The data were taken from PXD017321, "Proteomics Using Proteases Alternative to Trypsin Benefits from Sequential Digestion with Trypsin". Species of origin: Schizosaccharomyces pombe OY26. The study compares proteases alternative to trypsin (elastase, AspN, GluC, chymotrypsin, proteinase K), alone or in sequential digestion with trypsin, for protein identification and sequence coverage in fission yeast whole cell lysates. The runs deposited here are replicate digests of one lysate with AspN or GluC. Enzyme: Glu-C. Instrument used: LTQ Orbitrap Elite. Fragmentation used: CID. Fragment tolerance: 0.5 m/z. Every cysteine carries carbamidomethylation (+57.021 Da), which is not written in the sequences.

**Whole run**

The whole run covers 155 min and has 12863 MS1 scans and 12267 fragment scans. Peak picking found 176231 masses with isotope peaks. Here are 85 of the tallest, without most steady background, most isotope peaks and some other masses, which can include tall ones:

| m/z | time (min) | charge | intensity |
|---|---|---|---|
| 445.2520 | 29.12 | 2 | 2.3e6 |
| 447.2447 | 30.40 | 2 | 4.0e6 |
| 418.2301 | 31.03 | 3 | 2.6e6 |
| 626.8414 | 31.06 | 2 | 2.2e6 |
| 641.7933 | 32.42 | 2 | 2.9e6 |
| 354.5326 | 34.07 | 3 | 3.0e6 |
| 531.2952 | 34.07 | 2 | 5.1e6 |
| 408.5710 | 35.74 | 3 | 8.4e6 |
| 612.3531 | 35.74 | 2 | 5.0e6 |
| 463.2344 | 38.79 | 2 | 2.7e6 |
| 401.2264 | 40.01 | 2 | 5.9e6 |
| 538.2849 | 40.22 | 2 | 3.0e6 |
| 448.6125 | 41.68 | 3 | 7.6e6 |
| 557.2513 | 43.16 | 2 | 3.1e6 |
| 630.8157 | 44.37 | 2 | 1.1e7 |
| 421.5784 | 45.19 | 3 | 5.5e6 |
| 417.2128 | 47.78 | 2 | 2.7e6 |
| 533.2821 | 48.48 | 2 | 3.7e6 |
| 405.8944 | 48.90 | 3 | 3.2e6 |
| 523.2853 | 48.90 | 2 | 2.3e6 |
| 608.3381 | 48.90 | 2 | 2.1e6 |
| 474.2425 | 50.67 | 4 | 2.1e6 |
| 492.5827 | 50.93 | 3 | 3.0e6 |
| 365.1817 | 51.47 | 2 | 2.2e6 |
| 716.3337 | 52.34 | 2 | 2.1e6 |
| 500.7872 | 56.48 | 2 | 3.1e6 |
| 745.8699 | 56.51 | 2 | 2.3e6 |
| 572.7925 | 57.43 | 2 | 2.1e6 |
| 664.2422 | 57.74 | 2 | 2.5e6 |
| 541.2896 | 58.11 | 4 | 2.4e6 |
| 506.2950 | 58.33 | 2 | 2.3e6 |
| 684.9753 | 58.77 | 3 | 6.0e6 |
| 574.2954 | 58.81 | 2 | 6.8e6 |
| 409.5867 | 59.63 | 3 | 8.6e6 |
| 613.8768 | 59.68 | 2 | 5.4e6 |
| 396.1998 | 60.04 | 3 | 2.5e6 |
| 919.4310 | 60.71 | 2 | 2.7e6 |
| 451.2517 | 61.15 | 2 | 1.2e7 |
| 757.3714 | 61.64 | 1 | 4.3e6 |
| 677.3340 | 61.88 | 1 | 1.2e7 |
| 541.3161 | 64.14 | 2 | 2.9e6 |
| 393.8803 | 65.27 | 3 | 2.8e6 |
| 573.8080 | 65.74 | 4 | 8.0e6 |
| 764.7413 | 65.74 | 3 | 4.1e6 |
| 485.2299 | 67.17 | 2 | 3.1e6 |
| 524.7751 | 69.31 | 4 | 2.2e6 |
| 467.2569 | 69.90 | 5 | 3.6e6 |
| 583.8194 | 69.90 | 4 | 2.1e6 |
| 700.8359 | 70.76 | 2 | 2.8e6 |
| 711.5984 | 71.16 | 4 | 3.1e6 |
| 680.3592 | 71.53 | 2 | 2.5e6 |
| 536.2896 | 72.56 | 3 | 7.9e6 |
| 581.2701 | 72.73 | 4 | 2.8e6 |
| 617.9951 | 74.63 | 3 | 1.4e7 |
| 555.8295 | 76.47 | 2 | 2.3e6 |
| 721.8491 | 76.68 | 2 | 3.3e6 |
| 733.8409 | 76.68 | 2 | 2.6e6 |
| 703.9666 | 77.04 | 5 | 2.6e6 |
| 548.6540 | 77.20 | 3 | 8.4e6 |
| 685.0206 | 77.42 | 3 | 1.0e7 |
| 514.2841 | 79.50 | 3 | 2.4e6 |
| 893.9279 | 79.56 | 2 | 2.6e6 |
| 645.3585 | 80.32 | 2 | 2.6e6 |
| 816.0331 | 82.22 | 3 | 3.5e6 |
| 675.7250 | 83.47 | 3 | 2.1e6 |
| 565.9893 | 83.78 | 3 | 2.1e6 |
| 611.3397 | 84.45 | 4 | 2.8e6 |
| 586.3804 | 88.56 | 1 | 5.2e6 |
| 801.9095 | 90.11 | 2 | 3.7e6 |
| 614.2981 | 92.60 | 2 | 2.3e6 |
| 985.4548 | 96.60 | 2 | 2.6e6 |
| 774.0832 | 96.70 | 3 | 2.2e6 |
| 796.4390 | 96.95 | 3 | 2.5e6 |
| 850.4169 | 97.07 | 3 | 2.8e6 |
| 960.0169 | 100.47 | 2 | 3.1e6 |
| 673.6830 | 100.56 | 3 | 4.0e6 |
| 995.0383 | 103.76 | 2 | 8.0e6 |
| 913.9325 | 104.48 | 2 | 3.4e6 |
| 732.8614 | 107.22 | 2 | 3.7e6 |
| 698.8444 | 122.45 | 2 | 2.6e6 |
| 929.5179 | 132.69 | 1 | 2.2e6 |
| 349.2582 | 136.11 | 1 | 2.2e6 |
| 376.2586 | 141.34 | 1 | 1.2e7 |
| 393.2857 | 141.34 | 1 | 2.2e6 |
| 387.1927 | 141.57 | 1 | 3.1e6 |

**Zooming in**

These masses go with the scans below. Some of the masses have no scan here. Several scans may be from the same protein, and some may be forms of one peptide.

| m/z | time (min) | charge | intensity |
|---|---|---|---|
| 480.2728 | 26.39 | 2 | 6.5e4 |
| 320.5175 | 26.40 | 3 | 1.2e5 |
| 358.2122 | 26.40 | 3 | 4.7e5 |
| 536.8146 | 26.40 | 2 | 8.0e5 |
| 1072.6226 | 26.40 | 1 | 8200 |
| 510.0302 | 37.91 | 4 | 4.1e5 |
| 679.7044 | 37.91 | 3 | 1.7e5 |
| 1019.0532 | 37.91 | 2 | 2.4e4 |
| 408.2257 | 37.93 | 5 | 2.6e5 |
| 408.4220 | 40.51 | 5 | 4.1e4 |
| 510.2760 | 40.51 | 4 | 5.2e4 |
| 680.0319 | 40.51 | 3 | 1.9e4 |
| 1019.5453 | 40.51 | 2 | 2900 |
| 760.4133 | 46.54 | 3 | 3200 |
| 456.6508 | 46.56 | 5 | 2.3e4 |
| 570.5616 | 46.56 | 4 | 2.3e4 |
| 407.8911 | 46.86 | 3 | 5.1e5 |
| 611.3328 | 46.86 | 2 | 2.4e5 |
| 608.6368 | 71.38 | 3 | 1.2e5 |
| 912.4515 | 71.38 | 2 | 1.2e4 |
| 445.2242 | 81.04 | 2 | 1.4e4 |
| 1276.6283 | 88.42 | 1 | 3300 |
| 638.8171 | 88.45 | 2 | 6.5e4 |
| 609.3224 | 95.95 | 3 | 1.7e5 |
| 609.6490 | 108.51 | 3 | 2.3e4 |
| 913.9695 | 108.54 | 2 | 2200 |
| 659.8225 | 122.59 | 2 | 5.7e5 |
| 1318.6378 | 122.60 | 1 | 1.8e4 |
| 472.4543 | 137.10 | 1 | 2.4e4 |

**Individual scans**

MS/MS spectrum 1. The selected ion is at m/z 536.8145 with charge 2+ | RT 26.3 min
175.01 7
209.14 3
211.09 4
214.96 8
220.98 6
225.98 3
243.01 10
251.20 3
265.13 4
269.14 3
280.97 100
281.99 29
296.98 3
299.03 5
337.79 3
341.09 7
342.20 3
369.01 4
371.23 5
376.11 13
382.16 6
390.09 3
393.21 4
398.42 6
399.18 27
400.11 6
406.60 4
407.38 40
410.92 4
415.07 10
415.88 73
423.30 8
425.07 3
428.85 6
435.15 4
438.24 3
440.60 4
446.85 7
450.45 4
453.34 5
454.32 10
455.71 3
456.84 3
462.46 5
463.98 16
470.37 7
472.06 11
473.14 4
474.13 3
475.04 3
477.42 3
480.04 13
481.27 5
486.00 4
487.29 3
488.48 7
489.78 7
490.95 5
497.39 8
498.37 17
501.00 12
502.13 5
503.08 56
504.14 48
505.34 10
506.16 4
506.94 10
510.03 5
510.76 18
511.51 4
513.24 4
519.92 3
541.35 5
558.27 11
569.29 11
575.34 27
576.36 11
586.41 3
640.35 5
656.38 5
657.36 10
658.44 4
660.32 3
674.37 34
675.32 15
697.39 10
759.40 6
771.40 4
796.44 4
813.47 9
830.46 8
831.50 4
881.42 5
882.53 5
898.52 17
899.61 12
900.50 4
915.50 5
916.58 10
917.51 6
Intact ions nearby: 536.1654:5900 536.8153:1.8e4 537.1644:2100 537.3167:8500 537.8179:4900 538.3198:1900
ID: LERVAKSNR - 99%
From: Small ribosomal subunit protein uS7A (rps5, O14277) (or a close relative)
Explained peaks:
175.01	y1
243.01	b2
371.23	a3
376.11	y3
382.16	b3-NH3
399.18	b3
400.11	b3 M+1
415.88	y7 2+
498.37	b4
558.27	y5-NH3
569.29	b5
575.34	y5
576.36	y5 M+1
656.38	y6-H2O
657.36	y6-NH3
658.44	y6-NH3 M+1
674.37	y6
675.32	y6 M+1
697.39	b6
813.47	y7-NH3
830.46	y7
831.50	y7 M+1
881.42	b8-NH3
898.52	b8

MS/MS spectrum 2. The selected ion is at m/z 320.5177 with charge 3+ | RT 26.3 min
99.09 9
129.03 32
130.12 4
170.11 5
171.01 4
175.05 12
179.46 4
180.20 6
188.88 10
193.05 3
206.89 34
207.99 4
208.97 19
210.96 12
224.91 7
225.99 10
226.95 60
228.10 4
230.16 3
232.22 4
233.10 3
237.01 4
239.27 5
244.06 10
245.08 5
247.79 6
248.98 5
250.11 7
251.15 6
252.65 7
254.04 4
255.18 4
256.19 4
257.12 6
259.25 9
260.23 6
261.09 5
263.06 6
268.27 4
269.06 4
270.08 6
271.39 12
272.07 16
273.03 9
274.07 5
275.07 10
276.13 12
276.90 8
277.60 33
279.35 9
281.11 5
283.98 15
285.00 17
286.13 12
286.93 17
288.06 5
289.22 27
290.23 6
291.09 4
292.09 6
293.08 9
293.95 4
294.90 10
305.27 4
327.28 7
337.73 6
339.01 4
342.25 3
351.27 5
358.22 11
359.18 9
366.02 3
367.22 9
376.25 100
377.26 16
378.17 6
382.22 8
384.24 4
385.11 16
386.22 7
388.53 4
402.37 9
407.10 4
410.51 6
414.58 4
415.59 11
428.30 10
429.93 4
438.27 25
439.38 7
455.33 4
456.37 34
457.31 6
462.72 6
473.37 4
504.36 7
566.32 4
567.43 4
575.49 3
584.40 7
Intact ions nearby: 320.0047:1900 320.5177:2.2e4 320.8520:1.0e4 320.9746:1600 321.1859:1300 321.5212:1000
Compared with scan 1, this peptide measures about 113.08 Da lighter. The two peak together, so the shorter may have broken off the longer in the ion source. Recurring here: scan 1's y1 and y3. Shifted by that mass: that scan's b4 to 385.11 (b3 here), b5 to 456.37 (b4 here), b6 to 584.40 (b5 here).
ID: ERVAKSNR - 99%
From: Small ribosomal subunit protein uS7A (rps5, O14277) (or a close relative)
Explained peaks:
175.05	y1
277.60	y7 3+
289.22	y2
293.08	b5 2+
358.22	y3-H2O
367.22	b3-H2O
376.25	y3
377.26	y3 M+1
385.11	b3
456.37	b4
457.31	b4 M+1
504.36	y4
584.40	b5

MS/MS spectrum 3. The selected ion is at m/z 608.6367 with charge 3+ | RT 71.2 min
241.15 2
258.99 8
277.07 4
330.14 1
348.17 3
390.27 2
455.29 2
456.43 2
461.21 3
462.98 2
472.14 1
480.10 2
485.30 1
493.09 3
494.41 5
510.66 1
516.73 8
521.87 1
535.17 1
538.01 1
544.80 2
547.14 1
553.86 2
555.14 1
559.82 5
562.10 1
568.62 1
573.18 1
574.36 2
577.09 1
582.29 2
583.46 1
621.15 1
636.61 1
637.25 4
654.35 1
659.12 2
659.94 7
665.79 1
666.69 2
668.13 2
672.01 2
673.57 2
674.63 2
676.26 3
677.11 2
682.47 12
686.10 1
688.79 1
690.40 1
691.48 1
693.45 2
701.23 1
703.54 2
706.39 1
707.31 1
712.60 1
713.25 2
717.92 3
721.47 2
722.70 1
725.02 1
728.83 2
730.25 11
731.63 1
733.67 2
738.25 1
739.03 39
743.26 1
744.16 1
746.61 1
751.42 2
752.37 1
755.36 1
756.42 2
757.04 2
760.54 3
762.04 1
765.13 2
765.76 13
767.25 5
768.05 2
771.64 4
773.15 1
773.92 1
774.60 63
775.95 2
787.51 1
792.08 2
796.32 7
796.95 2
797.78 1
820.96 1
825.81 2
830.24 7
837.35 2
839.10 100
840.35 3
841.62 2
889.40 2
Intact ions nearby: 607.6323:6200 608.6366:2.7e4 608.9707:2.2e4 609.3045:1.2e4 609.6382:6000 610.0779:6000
ID: AAFRNVKSISECLAEE - 99%
From: Small ribosomal subunit protein uS7A (rps5, O14277) (or a close relative)
Explained peaks:
258.99	y2-H2O
277.07	y2
348.17	y3
461.21	y4
494.41	b9 2+
516.73	b14 3+
682.47	b12 2+
730.25	b13-H2O 2+ or b13-NH3 2+
739.03	b13 2+
765.76	b14-H2O 2+ or b14-NH3 2+
774.60	b14 2+
839.10	b15 2+

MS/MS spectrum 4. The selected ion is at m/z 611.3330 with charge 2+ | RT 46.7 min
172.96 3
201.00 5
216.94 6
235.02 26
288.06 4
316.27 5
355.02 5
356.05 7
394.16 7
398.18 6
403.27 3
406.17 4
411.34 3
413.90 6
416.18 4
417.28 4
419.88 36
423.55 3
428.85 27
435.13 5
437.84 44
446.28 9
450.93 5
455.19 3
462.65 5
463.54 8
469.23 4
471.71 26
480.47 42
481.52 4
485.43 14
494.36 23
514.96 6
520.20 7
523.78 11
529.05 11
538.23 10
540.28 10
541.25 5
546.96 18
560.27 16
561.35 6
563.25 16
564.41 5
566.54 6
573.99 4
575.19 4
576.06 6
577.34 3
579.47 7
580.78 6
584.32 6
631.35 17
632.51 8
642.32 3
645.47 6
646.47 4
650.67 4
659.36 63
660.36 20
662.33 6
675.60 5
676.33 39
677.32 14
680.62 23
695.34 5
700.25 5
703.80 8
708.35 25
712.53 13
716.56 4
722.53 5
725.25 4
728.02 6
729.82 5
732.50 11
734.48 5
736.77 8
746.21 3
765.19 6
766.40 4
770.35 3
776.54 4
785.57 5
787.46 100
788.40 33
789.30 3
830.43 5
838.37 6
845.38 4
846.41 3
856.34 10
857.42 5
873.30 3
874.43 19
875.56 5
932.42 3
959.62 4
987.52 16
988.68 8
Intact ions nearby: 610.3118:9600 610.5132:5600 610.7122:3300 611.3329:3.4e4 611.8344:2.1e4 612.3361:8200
ID: AAFRNVKSISE - 99%
From: Small ribosomal subunit protein uS7A (rps5, O14277) (or a close relative)
Explained peaks:
235.02	y2
435.13	y4
437.84	b8 2+
446.28	b4
494.36	b9 2+
540.28	y9 2+
560.27	b5
561.35	b5 M+1
563.25	y5
564.41	y5 M+1
631.35	a6
642.32	b6-NH3
659.36	b6
660.36	b6 M+1
662.33	y6
770.35	b7-NH3
787.46	b7
788.40	b7 M+1
856.34	b8-H2O
874.43	b8
875.56	b8 M+1
932.42	y8
987.52	b9
988.68	b9 M+1

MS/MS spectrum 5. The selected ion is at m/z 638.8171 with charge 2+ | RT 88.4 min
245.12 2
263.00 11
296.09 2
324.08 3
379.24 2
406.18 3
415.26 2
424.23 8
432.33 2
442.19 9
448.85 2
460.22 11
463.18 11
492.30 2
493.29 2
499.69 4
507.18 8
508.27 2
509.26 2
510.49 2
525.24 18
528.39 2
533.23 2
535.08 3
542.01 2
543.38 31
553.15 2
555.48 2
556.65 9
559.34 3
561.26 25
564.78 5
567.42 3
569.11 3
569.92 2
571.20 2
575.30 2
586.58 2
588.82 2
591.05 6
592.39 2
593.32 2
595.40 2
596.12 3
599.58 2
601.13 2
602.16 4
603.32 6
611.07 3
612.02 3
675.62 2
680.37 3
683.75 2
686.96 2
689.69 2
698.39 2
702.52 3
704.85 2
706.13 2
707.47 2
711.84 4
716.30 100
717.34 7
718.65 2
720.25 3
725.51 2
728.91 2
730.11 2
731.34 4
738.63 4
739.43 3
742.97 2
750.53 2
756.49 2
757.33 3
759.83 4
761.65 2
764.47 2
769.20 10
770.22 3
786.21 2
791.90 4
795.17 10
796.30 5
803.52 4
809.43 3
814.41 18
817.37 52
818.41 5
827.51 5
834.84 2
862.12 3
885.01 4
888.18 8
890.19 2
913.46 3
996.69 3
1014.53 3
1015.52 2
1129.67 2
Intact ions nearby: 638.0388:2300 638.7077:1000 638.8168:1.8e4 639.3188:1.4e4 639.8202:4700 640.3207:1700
ID: ATSSLTPGVSLDE - 90%
From: Small ribosomal subunit protein uS7A (rps5, O14277)
Explained peaks:
263.00	y2
442.19	b5-H2O
460.22	b5
463.18	y4
533.23	a6
543.38	b6-H2O
561.26	b6
716.30	y7
717.34	y7 M+1
814.41	b9
817.37	y8
818.41	y8 M+1
1014.53	b11
1015.52	b11 M+1
1129.67	b12

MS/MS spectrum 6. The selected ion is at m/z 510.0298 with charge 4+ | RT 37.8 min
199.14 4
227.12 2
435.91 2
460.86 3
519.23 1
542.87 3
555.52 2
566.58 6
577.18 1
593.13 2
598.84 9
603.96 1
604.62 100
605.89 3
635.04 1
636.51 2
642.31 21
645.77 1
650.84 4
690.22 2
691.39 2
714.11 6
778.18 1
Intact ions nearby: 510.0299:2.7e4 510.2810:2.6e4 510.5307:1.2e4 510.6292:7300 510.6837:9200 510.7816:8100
ID: IINAAKGSSNSYAIKKKDE - 90%
From: Small ribosomal subunit protein uS7A (rps5, O14277) (or a close relative)
Explained peaks:
199.14	a2
227.12	b2
542.87	y15 3+
566.58	y16 3+
604.62	y17 3+
642.31	y11 2+ or y18 3+
714.11	y13 2+

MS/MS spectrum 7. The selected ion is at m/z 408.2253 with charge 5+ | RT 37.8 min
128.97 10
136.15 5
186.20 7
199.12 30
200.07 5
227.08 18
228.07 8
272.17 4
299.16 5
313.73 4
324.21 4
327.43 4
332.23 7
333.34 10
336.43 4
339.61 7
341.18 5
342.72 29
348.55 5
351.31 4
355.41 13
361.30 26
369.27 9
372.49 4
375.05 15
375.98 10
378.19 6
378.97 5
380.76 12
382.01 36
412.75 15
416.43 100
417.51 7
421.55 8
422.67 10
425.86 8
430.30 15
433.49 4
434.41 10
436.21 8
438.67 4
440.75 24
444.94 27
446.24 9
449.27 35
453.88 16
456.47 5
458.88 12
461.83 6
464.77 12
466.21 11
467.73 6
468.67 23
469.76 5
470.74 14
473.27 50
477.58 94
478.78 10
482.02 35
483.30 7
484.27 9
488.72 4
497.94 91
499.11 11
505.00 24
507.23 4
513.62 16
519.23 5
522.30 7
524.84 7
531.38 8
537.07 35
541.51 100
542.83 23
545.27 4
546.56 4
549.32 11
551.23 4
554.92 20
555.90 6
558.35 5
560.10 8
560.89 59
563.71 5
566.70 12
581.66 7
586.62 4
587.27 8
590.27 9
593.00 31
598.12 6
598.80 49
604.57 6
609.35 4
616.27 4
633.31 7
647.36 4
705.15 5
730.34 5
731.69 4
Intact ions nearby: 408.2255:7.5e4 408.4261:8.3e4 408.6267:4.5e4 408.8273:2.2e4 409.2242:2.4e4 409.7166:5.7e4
ID: IINAAKGSSNSYAIKKKDE - 99%
From: Small ribosomal subunit protein uS7A (rps5, O14277) (or a close relative)
Explained peaks:
136.15	Imm-Y
199.12	a2
227.08	b2
341.18	b3
380.76	y6 2+
416.43	y7 2+
466.21	b5-NH3
483.30	b5
497.94	y8 2+
519.23	y4
541.51	y9 2+
542.83	y15 3+
598.80	y10 2+
647.36	y5

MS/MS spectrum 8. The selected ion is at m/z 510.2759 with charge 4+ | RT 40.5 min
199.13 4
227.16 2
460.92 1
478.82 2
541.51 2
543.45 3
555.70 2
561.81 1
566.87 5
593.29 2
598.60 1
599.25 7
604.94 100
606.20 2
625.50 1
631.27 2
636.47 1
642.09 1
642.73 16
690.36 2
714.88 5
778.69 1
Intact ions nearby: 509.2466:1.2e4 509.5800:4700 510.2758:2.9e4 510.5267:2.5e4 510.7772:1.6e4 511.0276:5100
ID: IINAAKGSSN(deam)SYAIKKKDE - 50%; IIN(deam)AAKGSSNSYAIKKKDE - 15%
From: Small ribosomal subunit protein uS7A (rps5, O14277) (or a close relative), if the peptide is right
Explained peaks for the leading candidate:
199.13	a2
227.16	b2
566.87	y16 3+
642.73	y11 2+ or y18 3+

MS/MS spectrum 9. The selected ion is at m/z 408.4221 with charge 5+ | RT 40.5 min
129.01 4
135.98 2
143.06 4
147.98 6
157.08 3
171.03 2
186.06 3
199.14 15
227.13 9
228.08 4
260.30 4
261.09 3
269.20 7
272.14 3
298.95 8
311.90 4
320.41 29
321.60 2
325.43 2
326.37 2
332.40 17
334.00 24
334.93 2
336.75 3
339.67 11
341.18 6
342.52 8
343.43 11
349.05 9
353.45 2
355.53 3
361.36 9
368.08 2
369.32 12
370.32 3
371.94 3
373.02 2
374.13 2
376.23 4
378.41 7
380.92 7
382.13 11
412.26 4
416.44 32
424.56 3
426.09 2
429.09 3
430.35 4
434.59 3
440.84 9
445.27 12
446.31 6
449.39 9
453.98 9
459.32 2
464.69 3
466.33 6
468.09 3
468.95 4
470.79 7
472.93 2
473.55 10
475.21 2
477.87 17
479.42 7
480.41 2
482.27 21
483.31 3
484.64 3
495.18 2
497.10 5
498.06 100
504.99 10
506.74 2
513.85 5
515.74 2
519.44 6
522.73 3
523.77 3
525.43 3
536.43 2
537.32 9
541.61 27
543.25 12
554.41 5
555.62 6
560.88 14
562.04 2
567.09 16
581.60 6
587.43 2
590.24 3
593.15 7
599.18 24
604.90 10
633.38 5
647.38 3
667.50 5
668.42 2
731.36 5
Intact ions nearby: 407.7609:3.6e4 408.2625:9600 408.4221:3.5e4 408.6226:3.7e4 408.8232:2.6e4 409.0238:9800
Compared with scan 7, this peptide measures about 0.98 Da heavier. Shared peaks include that scan's b2, b3, y5, y7 2+, y8 2+, y9 2+ and y15 3+.
ID: IINAAKGSSN(deam)SYAIKKKDE - 95%
From: Small ribosomal subunit protein uS7A (rps5, O14277) (or a close relative)
Explained peaks:
135.98	Imm-Y
147.98	y1
199.14	a2
227.13	b2
341.18	b3
361.36	y9 3+
412.26	b4
416.44	y7 2+
498.06	y8 2+
541.61	y9 2+
543.25	y15 3+
647.38	y5

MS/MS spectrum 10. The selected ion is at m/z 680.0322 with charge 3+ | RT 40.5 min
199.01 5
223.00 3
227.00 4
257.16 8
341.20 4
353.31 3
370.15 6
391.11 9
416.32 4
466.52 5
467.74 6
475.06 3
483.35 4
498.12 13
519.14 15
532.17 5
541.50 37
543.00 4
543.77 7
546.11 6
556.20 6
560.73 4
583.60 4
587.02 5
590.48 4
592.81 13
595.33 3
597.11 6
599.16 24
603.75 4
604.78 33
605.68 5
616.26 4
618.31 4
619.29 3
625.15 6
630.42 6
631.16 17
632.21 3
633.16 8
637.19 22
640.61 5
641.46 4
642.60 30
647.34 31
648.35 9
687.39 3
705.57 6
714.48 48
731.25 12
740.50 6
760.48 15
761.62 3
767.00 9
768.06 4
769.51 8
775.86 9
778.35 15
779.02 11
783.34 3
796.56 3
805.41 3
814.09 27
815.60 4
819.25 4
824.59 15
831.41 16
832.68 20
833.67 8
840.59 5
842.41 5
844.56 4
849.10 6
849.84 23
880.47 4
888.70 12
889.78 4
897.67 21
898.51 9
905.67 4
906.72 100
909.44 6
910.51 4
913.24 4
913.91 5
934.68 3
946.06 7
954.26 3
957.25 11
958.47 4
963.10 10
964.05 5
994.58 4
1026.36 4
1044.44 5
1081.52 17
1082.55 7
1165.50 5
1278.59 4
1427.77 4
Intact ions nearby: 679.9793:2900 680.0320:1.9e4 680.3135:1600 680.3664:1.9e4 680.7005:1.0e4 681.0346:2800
The same neutral mass as scan 9, at another charge and at about the same time. The peaks in common include scan 9's b2, b3, y5, y8 2+ and y9 2+.
ID: IINAAKGSSN(deam)SYAIKKKDE - 98%
From: Small ribosomal subunit protein uS7A (rps5, O14277) (or a close relative)
Explained peaks:
227.00	b2
341.20	b3
391.11	y3
483.35	b5
498.12	y8 2+
519.14	y4
541.50	y9 2+
592.81	b17 3+
604.78	y17 3+ or b12 2+
642.60	y11 2+ or y18 3+
647.34	y5
648.35	y5 M+1
714.48	y13 2+
760.48	y6 or b15 2+
778.35	y14 2+
814.09	y15 2+
824.59	b16 2+
831.41	y7
842.41	b9
849.84	y16 2+
888.70	b17 2+
897.67	y17-H2O 2+
906.72	y17 2+
946.06	b18 2+
957.25	b10
963.10	y18 2+
994.58	y8
1044.44	b11
1081.52	y9
1082.55	y9 M+1
1278.59	b13
1427.77	y13

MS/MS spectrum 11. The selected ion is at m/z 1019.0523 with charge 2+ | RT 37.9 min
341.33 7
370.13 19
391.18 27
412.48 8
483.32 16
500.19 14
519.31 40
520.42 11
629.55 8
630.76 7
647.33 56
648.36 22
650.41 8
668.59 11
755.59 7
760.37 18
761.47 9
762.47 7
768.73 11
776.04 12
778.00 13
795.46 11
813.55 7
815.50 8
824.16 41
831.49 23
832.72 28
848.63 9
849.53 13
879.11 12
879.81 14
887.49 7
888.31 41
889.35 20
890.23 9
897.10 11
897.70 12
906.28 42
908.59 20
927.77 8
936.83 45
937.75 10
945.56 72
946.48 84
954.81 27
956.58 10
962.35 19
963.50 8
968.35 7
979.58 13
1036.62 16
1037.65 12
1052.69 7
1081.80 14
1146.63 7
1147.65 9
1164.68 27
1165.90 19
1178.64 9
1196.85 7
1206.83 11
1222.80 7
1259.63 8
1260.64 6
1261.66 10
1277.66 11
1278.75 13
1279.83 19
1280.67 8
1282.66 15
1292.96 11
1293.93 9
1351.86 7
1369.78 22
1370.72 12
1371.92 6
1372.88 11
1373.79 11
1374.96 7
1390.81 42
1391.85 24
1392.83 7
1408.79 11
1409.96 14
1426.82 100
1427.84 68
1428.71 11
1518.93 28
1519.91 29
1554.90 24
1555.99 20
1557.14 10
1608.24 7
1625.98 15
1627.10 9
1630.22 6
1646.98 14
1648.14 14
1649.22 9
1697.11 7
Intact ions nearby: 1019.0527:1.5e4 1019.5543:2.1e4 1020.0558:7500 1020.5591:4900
Same neutral mass as scan 7, at another charge and at about the same time. The peaks in common include that scan's b3, b5, y4 and y5.
ID: IINAAKGSSNSYAIKKKDE - 99%
From: Small ribosomal subunit protein uS7A (rps5, O14277) (or a close relative)
Explained peaks:
341.33	b3
391.18	y3
412.48	b4
483.32	b5
519.31	y4
520.42	y4 M+1
629.55	y5-H2O
647.33	y5
648.36	y5 M+1
650.41	b7-H2O
668.59	b7
755.59	b8
778.00	y14 2+
824.16	b16 2+
831.49	y7
888.31	b17 2+
906.28	y17 2+
945.56	b18 2+
956.58	b10
1081.80	y9
1178.64	y10-NH3 or a12
1259.63	b13-H2O
1277.66	b13
1282.66	y11
1351.86	y12-H2O
1369.78	y12
1370.72	y12 M+1
1372.88	b14-H2O
1390.81	b14
1391.85	b14 M+1
1408.79	y13-H2O
1426.82	y13
1427.84	y13 M+1
1518.93	b15
1519.91	b15 M+1
1554.90	y14
1555.99	y14 M+1
1625.98	y15
1627.10	y15 M+1
1646.98	b16
1648.14	b16 M+1
1697.11	y16

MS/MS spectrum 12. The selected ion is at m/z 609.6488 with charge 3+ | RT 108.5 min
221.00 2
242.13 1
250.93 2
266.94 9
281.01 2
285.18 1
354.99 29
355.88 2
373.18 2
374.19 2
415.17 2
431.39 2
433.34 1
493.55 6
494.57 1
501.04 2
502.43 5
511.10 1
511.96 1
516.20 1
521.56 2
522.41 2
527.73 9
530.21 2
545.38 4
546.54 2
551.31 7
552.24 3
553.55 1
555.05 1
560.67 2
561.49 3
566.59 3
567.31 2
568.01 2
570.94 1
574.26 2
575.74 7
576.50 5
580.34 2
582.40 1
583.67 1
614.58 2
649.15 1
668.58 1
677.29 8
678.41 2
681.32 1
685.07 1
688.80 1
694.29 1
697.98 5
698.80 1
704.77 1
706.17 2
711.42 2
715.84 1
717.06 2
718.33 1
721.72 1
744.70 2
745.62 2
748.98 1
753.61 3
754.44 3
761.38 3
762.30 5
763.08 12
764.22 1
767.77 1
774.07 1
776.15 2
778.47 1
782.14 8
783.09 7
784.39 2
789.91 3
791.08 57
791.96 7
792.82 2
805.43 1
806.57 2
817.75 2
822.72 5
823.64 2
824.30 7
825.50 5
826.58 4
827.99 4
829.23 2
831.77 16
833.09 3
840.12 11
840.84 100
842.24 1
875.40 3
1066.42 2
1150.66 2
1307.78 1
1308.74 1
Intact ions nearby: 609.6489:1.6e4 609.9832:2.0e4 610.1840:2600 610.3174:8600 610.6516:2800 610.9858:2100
ID: N(deam)GSIKLFNKFPFEGVE - 95%
From: Small ribosomal subunit protein uS7A (rps5, O14277)
Explained peaks:
354.99	b4-H2O
355.88	b4-H2O M+1
502.43	b9 2+
527.73	b14 3+
575.74	b10 2+
580.34	y5
677.29	y6
678.41	y6 M+1
697.98	b12 2+
761.38	b7
762.30	b13 2+
782.14	b14-H2O 2+
784.39	y13 2+
791.08	b14 2+
824.30	y7
827.99	y14 2+
831.77	b15-H2O 2+
840.84	b15 2+
875.40	b8

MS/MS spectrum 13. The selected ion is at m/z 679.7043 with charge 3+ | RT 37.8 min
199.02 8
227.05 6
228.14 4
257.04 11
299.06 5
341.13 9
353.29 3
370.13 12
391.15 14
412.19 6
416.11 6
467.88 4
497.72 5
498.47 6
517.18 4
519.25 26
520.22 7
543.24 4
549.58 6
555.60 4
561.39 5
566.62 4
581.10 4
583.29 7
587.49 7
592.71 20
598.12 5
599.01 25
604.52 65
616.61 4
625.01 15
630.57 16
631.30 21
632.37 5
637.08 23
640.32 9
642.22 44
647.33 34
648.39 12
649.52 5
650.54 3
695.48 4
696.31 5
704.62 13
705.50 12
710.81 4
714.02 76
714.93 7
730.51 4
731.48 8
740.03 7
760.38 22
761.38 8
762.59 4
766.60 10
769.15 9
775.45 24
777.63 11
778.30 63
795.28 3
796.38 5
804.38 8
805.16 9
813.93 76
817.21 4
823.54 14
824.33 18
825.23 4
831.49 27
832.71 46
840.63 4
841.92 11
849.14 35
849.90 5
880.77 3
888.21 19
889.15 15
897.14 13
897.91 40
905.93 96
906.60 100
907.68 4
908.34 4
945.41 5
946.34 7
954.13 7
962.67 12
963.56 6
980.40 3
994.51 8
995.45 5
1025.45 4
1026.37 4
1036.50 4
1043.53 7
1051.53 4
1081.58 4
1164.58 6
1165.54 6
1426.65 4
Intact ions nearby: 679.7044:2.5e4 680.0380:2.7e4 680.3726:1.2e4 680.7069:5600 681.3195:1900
Same neutral mass as scan 7, in a different charge state and at about the same time. Recurring here: that scan's b2, b3, y4, y5 and y8 2+.
ID: IINAAKGSSNSYAIKKKDE - 99%
From: Small ribosomal subunit protein uS7A (rps5, O14277) (or a close relative)
Explained peaks:
227.05	b2
341.13	b3
391.15	y3
412.19	b4
497.72	y8 2+
519.25	y4
520.22	y4 M+1
592.71	b17 3+
642.22	y11 2+ or y18 3+
647.33	y5
648.39	y5 M+1
714.02	y13 2+
760.38	y6
761.38	y6 M+1
778.30	y14 2+
804.38	y15-H2O 2+
813.93	y15 2+
831.49	y7
849.14	y16 2+
888.21	b17 2+
897.14	y17-H2O 2+
905.93	y17 2+
945.41	b18 2+
962.67	y18 2+
994.51	y8
995.45	y8 M+1
1043.53	b11
1081.58	y9
1426.65	y13

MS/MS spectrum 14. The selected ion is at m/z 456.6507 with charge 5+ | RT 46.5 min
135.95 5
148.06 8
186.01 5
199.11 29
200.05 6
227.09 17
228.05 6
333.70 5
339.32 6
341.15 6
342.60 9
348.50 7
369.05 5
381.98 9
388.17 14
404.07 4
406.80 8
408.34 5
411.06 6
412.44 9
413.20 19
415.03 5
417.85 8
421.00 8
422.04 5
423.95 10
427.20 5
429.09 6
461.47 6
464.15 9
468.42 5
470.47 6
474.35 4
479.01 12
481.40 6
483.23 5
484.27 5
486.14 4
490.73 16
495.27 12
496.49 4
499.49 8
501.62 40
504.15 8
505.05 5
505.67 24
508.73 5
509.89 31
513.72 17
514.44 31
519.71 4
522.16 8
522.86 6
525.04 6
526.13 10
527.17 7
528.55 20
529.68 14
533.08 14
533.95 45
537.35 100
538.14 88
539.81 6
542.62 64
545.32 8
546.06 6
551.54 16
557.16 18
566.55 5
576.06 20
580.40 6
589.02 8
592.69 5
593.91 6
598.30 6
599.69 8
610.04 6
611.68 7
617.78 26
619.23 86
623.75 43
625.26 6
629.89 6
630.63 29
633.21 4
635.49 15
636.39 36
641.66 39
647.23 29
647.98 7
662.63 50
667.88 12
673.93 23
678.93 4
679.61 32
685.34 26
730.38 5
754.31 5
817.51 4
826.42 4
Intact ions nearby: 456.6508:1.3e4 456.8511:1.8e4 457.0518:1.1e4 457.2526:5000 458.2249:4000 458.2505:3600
Against scan 13, the neutral mass is about 242.13 Da heavier. The peaks in common include that scan's b2, b3 and b4. Moved by the same mass, divided by the ion's charge: that scan's y3 to 633.21 (y5 here), y8 2+ to 619.23 (y10 2+ here).
ID: IINAAKGSSNSYAIKKKDELE - 99%
From: Small ribosomal subunit protein uS7A (rps5, O14277) (or a close relative)
Explained peaks:
148.06	y1
199.11	a2
227.09	b2
341.15	b3
412.44	b4
479.01	b10 2+
483.23	b5
522.16	b11 2+
537.35	y9 2+
557.16	y15 3+
619.23	y10 2+
623.75	y17 3+
633.21	y5
647.23	y18 3+
662.63	y11 2+
673.93	b19 3+
685.34	y19 3+

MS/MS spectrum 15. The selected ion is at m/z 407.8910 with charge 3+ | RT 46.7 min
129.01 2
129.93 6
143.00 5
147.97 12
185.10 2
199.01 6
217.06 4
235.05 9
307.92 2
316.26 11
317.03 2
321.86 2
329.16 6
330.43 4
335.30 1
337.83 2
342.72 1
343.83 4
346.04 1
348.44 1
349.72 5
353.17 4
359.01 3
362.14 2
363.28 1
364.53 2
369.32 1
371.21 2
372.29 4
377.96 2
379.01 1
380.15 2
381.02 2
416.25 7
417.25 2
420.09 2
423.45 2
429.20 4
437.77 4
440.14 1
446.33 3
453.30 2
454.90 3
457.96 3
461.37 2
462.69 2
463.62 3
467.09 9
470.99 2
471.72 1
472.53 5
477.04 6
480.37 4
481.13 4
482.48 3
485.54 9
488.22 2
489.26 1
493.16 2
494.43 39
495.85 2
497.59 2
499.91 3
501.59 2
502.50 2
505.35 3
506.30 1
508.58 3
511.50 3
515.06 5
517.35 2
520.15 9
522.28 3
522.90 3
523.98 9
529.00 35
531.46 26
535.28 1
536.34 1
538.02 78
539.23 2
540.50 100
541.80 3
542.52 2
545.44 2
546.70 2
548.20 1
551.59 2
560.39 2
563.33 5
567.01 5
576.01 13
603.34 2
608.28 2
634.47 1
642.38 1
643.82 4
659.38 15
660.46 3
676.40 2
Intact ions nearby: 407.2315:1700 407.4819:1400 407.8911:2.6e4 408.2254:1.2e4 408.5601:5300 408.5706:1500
The same neutral mass as scan 4, at another charge and at about the same time. Shared peaks include scan 4's b4, b5, b6, b9 2+, y2, y5 and y9 2+.
ID: AAFRNVKSISE - 99%
From: Small ribosomal subunit protein uS7A (rps5, O14277) (or a close relative)
Explained peaks:
143.00	b2
147.97	y1
235.05	y2
446.33	b4
467.09	y8 2+
485.54	b9-H2O 2+
494.43	b9 2+
529.00	b10-H2O 2+
531.46	y9-H2O 2+
538.02	b10 2+
540.50	y9 2+
560.39	b5
563.33	y5
576.01	y10 2+
659.38	b6
660.46	b6 M+1

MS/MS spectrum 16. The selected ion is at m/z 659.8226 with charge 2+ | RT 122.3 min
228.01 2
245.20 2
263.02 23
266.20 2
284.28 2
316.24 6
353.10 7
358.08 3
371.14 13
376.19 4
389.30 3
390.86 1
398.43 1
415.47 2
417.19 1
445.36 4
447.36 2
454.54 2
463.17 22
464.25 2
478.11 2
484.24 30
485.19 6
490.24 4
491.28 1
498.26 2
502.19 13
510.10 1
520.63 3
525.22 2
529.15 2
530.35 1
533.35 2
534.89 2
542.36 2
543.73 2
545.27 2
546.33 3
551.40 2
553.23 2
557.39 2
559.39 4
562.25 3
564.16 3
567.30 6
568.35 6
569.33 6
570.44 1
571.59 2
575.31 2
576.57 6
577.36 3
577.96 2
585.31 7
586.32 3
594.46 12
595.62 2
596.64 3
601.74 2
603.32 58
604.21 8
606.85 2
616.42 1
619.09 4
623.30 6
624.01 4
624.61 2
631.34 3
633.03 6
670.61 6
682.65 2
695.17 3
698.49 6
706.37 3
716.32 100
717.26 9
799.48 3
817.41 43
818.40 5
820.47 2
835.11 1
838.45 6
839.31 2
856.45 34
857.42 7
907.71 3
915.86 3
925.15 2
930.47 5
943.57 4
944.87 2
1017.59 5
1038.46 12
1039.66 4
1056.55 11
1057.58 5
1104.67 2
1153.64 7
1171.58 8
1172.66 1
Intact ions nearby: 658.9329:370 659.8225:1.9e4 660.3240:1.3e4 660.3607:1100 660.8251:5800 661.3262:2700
Compared with scan 5, this peptide measures about 42.01 Da heavier. The peaks in common include that scan's y2, y4, y7 and y8. Shifted by that mass: scan 5's b5 to 502.19, b6 to 603.32, b9 to 856.45, b11 to 1056.55, b12 to 1171.58.
ID: (ac)-ATSSLTPGVSLDE - 99%
From: Small ribosomal subunit protein uS7A (rps5, O14277)
Explained peaks:
263.02	y2
371.14	b4-H2O
376.19	y3
389.30	b4
463.17	y4
464.25	y4 M+1
484.24	b5-H2O
485.19	b5-H2O M+1
502.19	b5
562.25	y5
585.31	b6-H2O
586.32	b6-H2O M+1
603.32	b6
604.21	b6 M+1
716.32	y7
717.26	y7 M+1
817.41	y8
818.40	y8 M+1
838.45	b9-H2O
839.31	b9-H2O M+1
856.45	b9
857.42	b9 M+1
930.47	y9
943.57	b10
1017.59	y10
1038.46	b11-H2O
1039.66	b11-H2O M+1
1056.55	b11
1057.58	b11 M+1
1153.64	b12-H2O
1171.58	b12
1172.66	b12 M+1

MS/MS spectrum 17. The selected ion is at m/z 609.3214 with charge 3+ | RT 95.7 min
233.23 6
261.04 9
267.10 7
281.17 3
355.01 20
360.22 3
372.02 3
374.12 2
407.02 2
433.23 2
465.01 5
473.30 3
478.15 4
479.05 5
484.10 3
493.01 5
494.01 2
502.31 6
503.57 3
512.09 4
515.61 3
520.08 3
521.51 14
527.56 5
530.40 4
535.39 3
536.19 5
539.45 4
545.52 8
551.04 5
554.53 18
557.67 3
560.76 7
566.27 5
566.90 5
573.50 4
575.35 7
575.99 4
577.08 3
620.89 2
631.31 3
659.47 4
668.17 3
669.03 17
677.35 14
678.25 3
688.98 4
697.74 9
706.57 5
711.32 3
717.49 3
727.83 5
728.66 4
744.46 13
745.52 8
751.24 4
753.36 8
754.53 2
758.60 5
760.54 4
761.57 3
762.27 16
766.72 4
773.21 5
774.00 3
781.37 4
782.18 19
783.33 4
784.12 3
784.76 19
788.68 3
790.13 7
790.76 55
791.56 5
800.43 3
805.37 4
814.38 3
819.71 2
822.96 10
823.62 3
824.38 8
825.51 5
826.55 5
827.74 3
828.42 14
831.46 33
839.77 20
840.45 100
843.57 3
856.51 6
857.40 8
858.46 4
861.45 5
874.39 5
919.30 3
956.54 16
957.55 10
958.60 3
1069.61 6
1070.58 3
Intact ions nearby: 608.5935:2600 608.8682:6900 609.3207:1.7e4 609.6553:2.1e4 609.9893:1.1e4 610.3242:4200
Against scan 12, this peptide measures about 0.98 Da lighter. Shared peaks include that scan's b12 2+, b13 2+, b14 2+, y6, y7, y13 2+ and y14 2+.
ID: NGSIKLFNKFPFEGVE - 99%
From: Small ribosomal subunit protein uS7A (rps5, O14277)
Explained peaks:
355.01	b4-NH3
433.23	y4
677.35	y6
678.25	y6 M+1
697.74	b12 2+
760.54	b7
762.27	b13 2+
784.76	y13 2+
790.76	b14 2+
824.38	y7
828.42	y14 2+
839.77	b15 2+
874.39	b8

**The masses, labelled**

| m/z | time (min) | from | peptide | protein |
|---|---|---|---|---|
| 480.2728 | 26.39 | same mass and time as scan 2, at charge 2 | ERVAKSNR | rps5 (or a close relative) |
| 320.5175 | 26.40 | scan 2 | ERVAKSNR | rps5 (or a close relative) |
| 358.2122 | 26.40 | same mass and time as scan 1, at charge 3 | LERVAKSNR | rps5 (or a close relative) |
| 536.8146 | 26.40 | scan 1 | LERVAKSNR | rps5 (or a close relative) |
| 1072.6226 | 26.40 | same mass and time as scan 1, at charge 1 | LERVAKSNR | rps5 (or a close relative) |
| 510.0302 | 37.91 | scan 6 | IINAAKGSSNSYAIKKKDE | rps5 (or a close relative) |
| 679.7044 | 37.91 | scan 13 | IINAAKGSSNSYAIKKKDE | rps5 (or a close relative) |
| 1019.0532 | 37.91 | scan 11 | IINAAKGSSNSYAIKKKDE | rps5 (or a close relative) |
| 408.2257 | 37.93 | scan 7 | IINAAKGSSNSYAIKKKDE | rps5 (or a close relative) |
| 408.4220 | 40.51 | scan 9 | IINAAKGSSN(deam)SYAIKKKDE | rps5 (or a close relative) |
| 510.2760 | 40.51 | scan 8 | IINAAKGSSN(deam)SYAIKKKDE (uncertain) | rps5 (or a close relative), if the peptide is right |
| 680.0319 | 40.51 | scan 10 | IINAAKGSSN(deam)SYAIKKKDE | rps5 (or a close relative) |
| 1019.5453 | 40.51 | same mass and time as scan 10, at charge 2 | IINAAKGSSN(deam)SYAIKKKDE | rps5 (or a close relative) |
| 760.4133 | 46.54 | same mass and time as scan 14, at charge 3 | IINAAKGSSNSYAIKKKDELE | rps5 (or a close relative) |
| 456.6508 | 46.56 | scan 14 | IINAAKGSSNSYAIKKKDELE | rps5 (or a close relative) |
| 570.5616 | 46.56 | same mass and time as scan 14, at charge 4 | IINAAKGSSNSYAIKKKDELE | rps5 (or a close relative) |
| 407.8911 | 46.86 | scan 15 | AAFRNVKSISE | rps5 (or a close relative) |
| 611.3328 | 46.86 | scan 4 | AAFRNVKSISE | rps5 (or a close relative) |
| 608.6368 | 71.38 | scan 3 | AAFRNVKSISECLAEE | rps5 (or a close relative) |
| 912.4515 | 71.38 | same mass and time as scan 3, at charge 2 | AAFRNVKSISECLAEE | rps5 (or a close relative) |
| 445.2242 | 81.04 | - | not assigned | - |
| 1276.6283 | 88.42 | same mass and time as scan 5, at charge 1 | ATSSLTPGVSLDE | rps5 |
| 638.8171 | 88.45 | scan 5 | ATSSLTPGVSLDE | rps5 |
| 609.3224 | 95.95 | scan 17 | NGSIKLFNKFPFEGVE | rps5 |
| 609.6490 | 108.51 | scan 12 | N(deam)GSIKLFNKFPFEGVE | rps5 |
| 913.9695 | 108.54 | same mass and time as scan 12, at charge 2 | N(deam)GSIKLFNKFPFEGVE | rps5 |
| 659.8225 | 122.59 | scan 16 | (ac)-ATSSLTPGVSLDE | rps5 |
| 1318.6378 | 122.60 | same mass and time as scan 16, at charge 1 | (ac)-ATSSLTPGVSLDE | rps5 |
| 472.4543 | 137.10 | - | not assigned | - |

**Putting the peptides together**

- Scans 1, 2, 3, 4, 5, 6, 7, 9, 10, 11, 12, 13, 14, 15, 16 and 17: 8 peptides of Small ribosomal subunit protein uS7A (rps5, O14277). These scans cover residues 2-30 and 160-203 of its 203 residues. 6 of the peptides could also come from a close relative. Scan 8 may belong here too.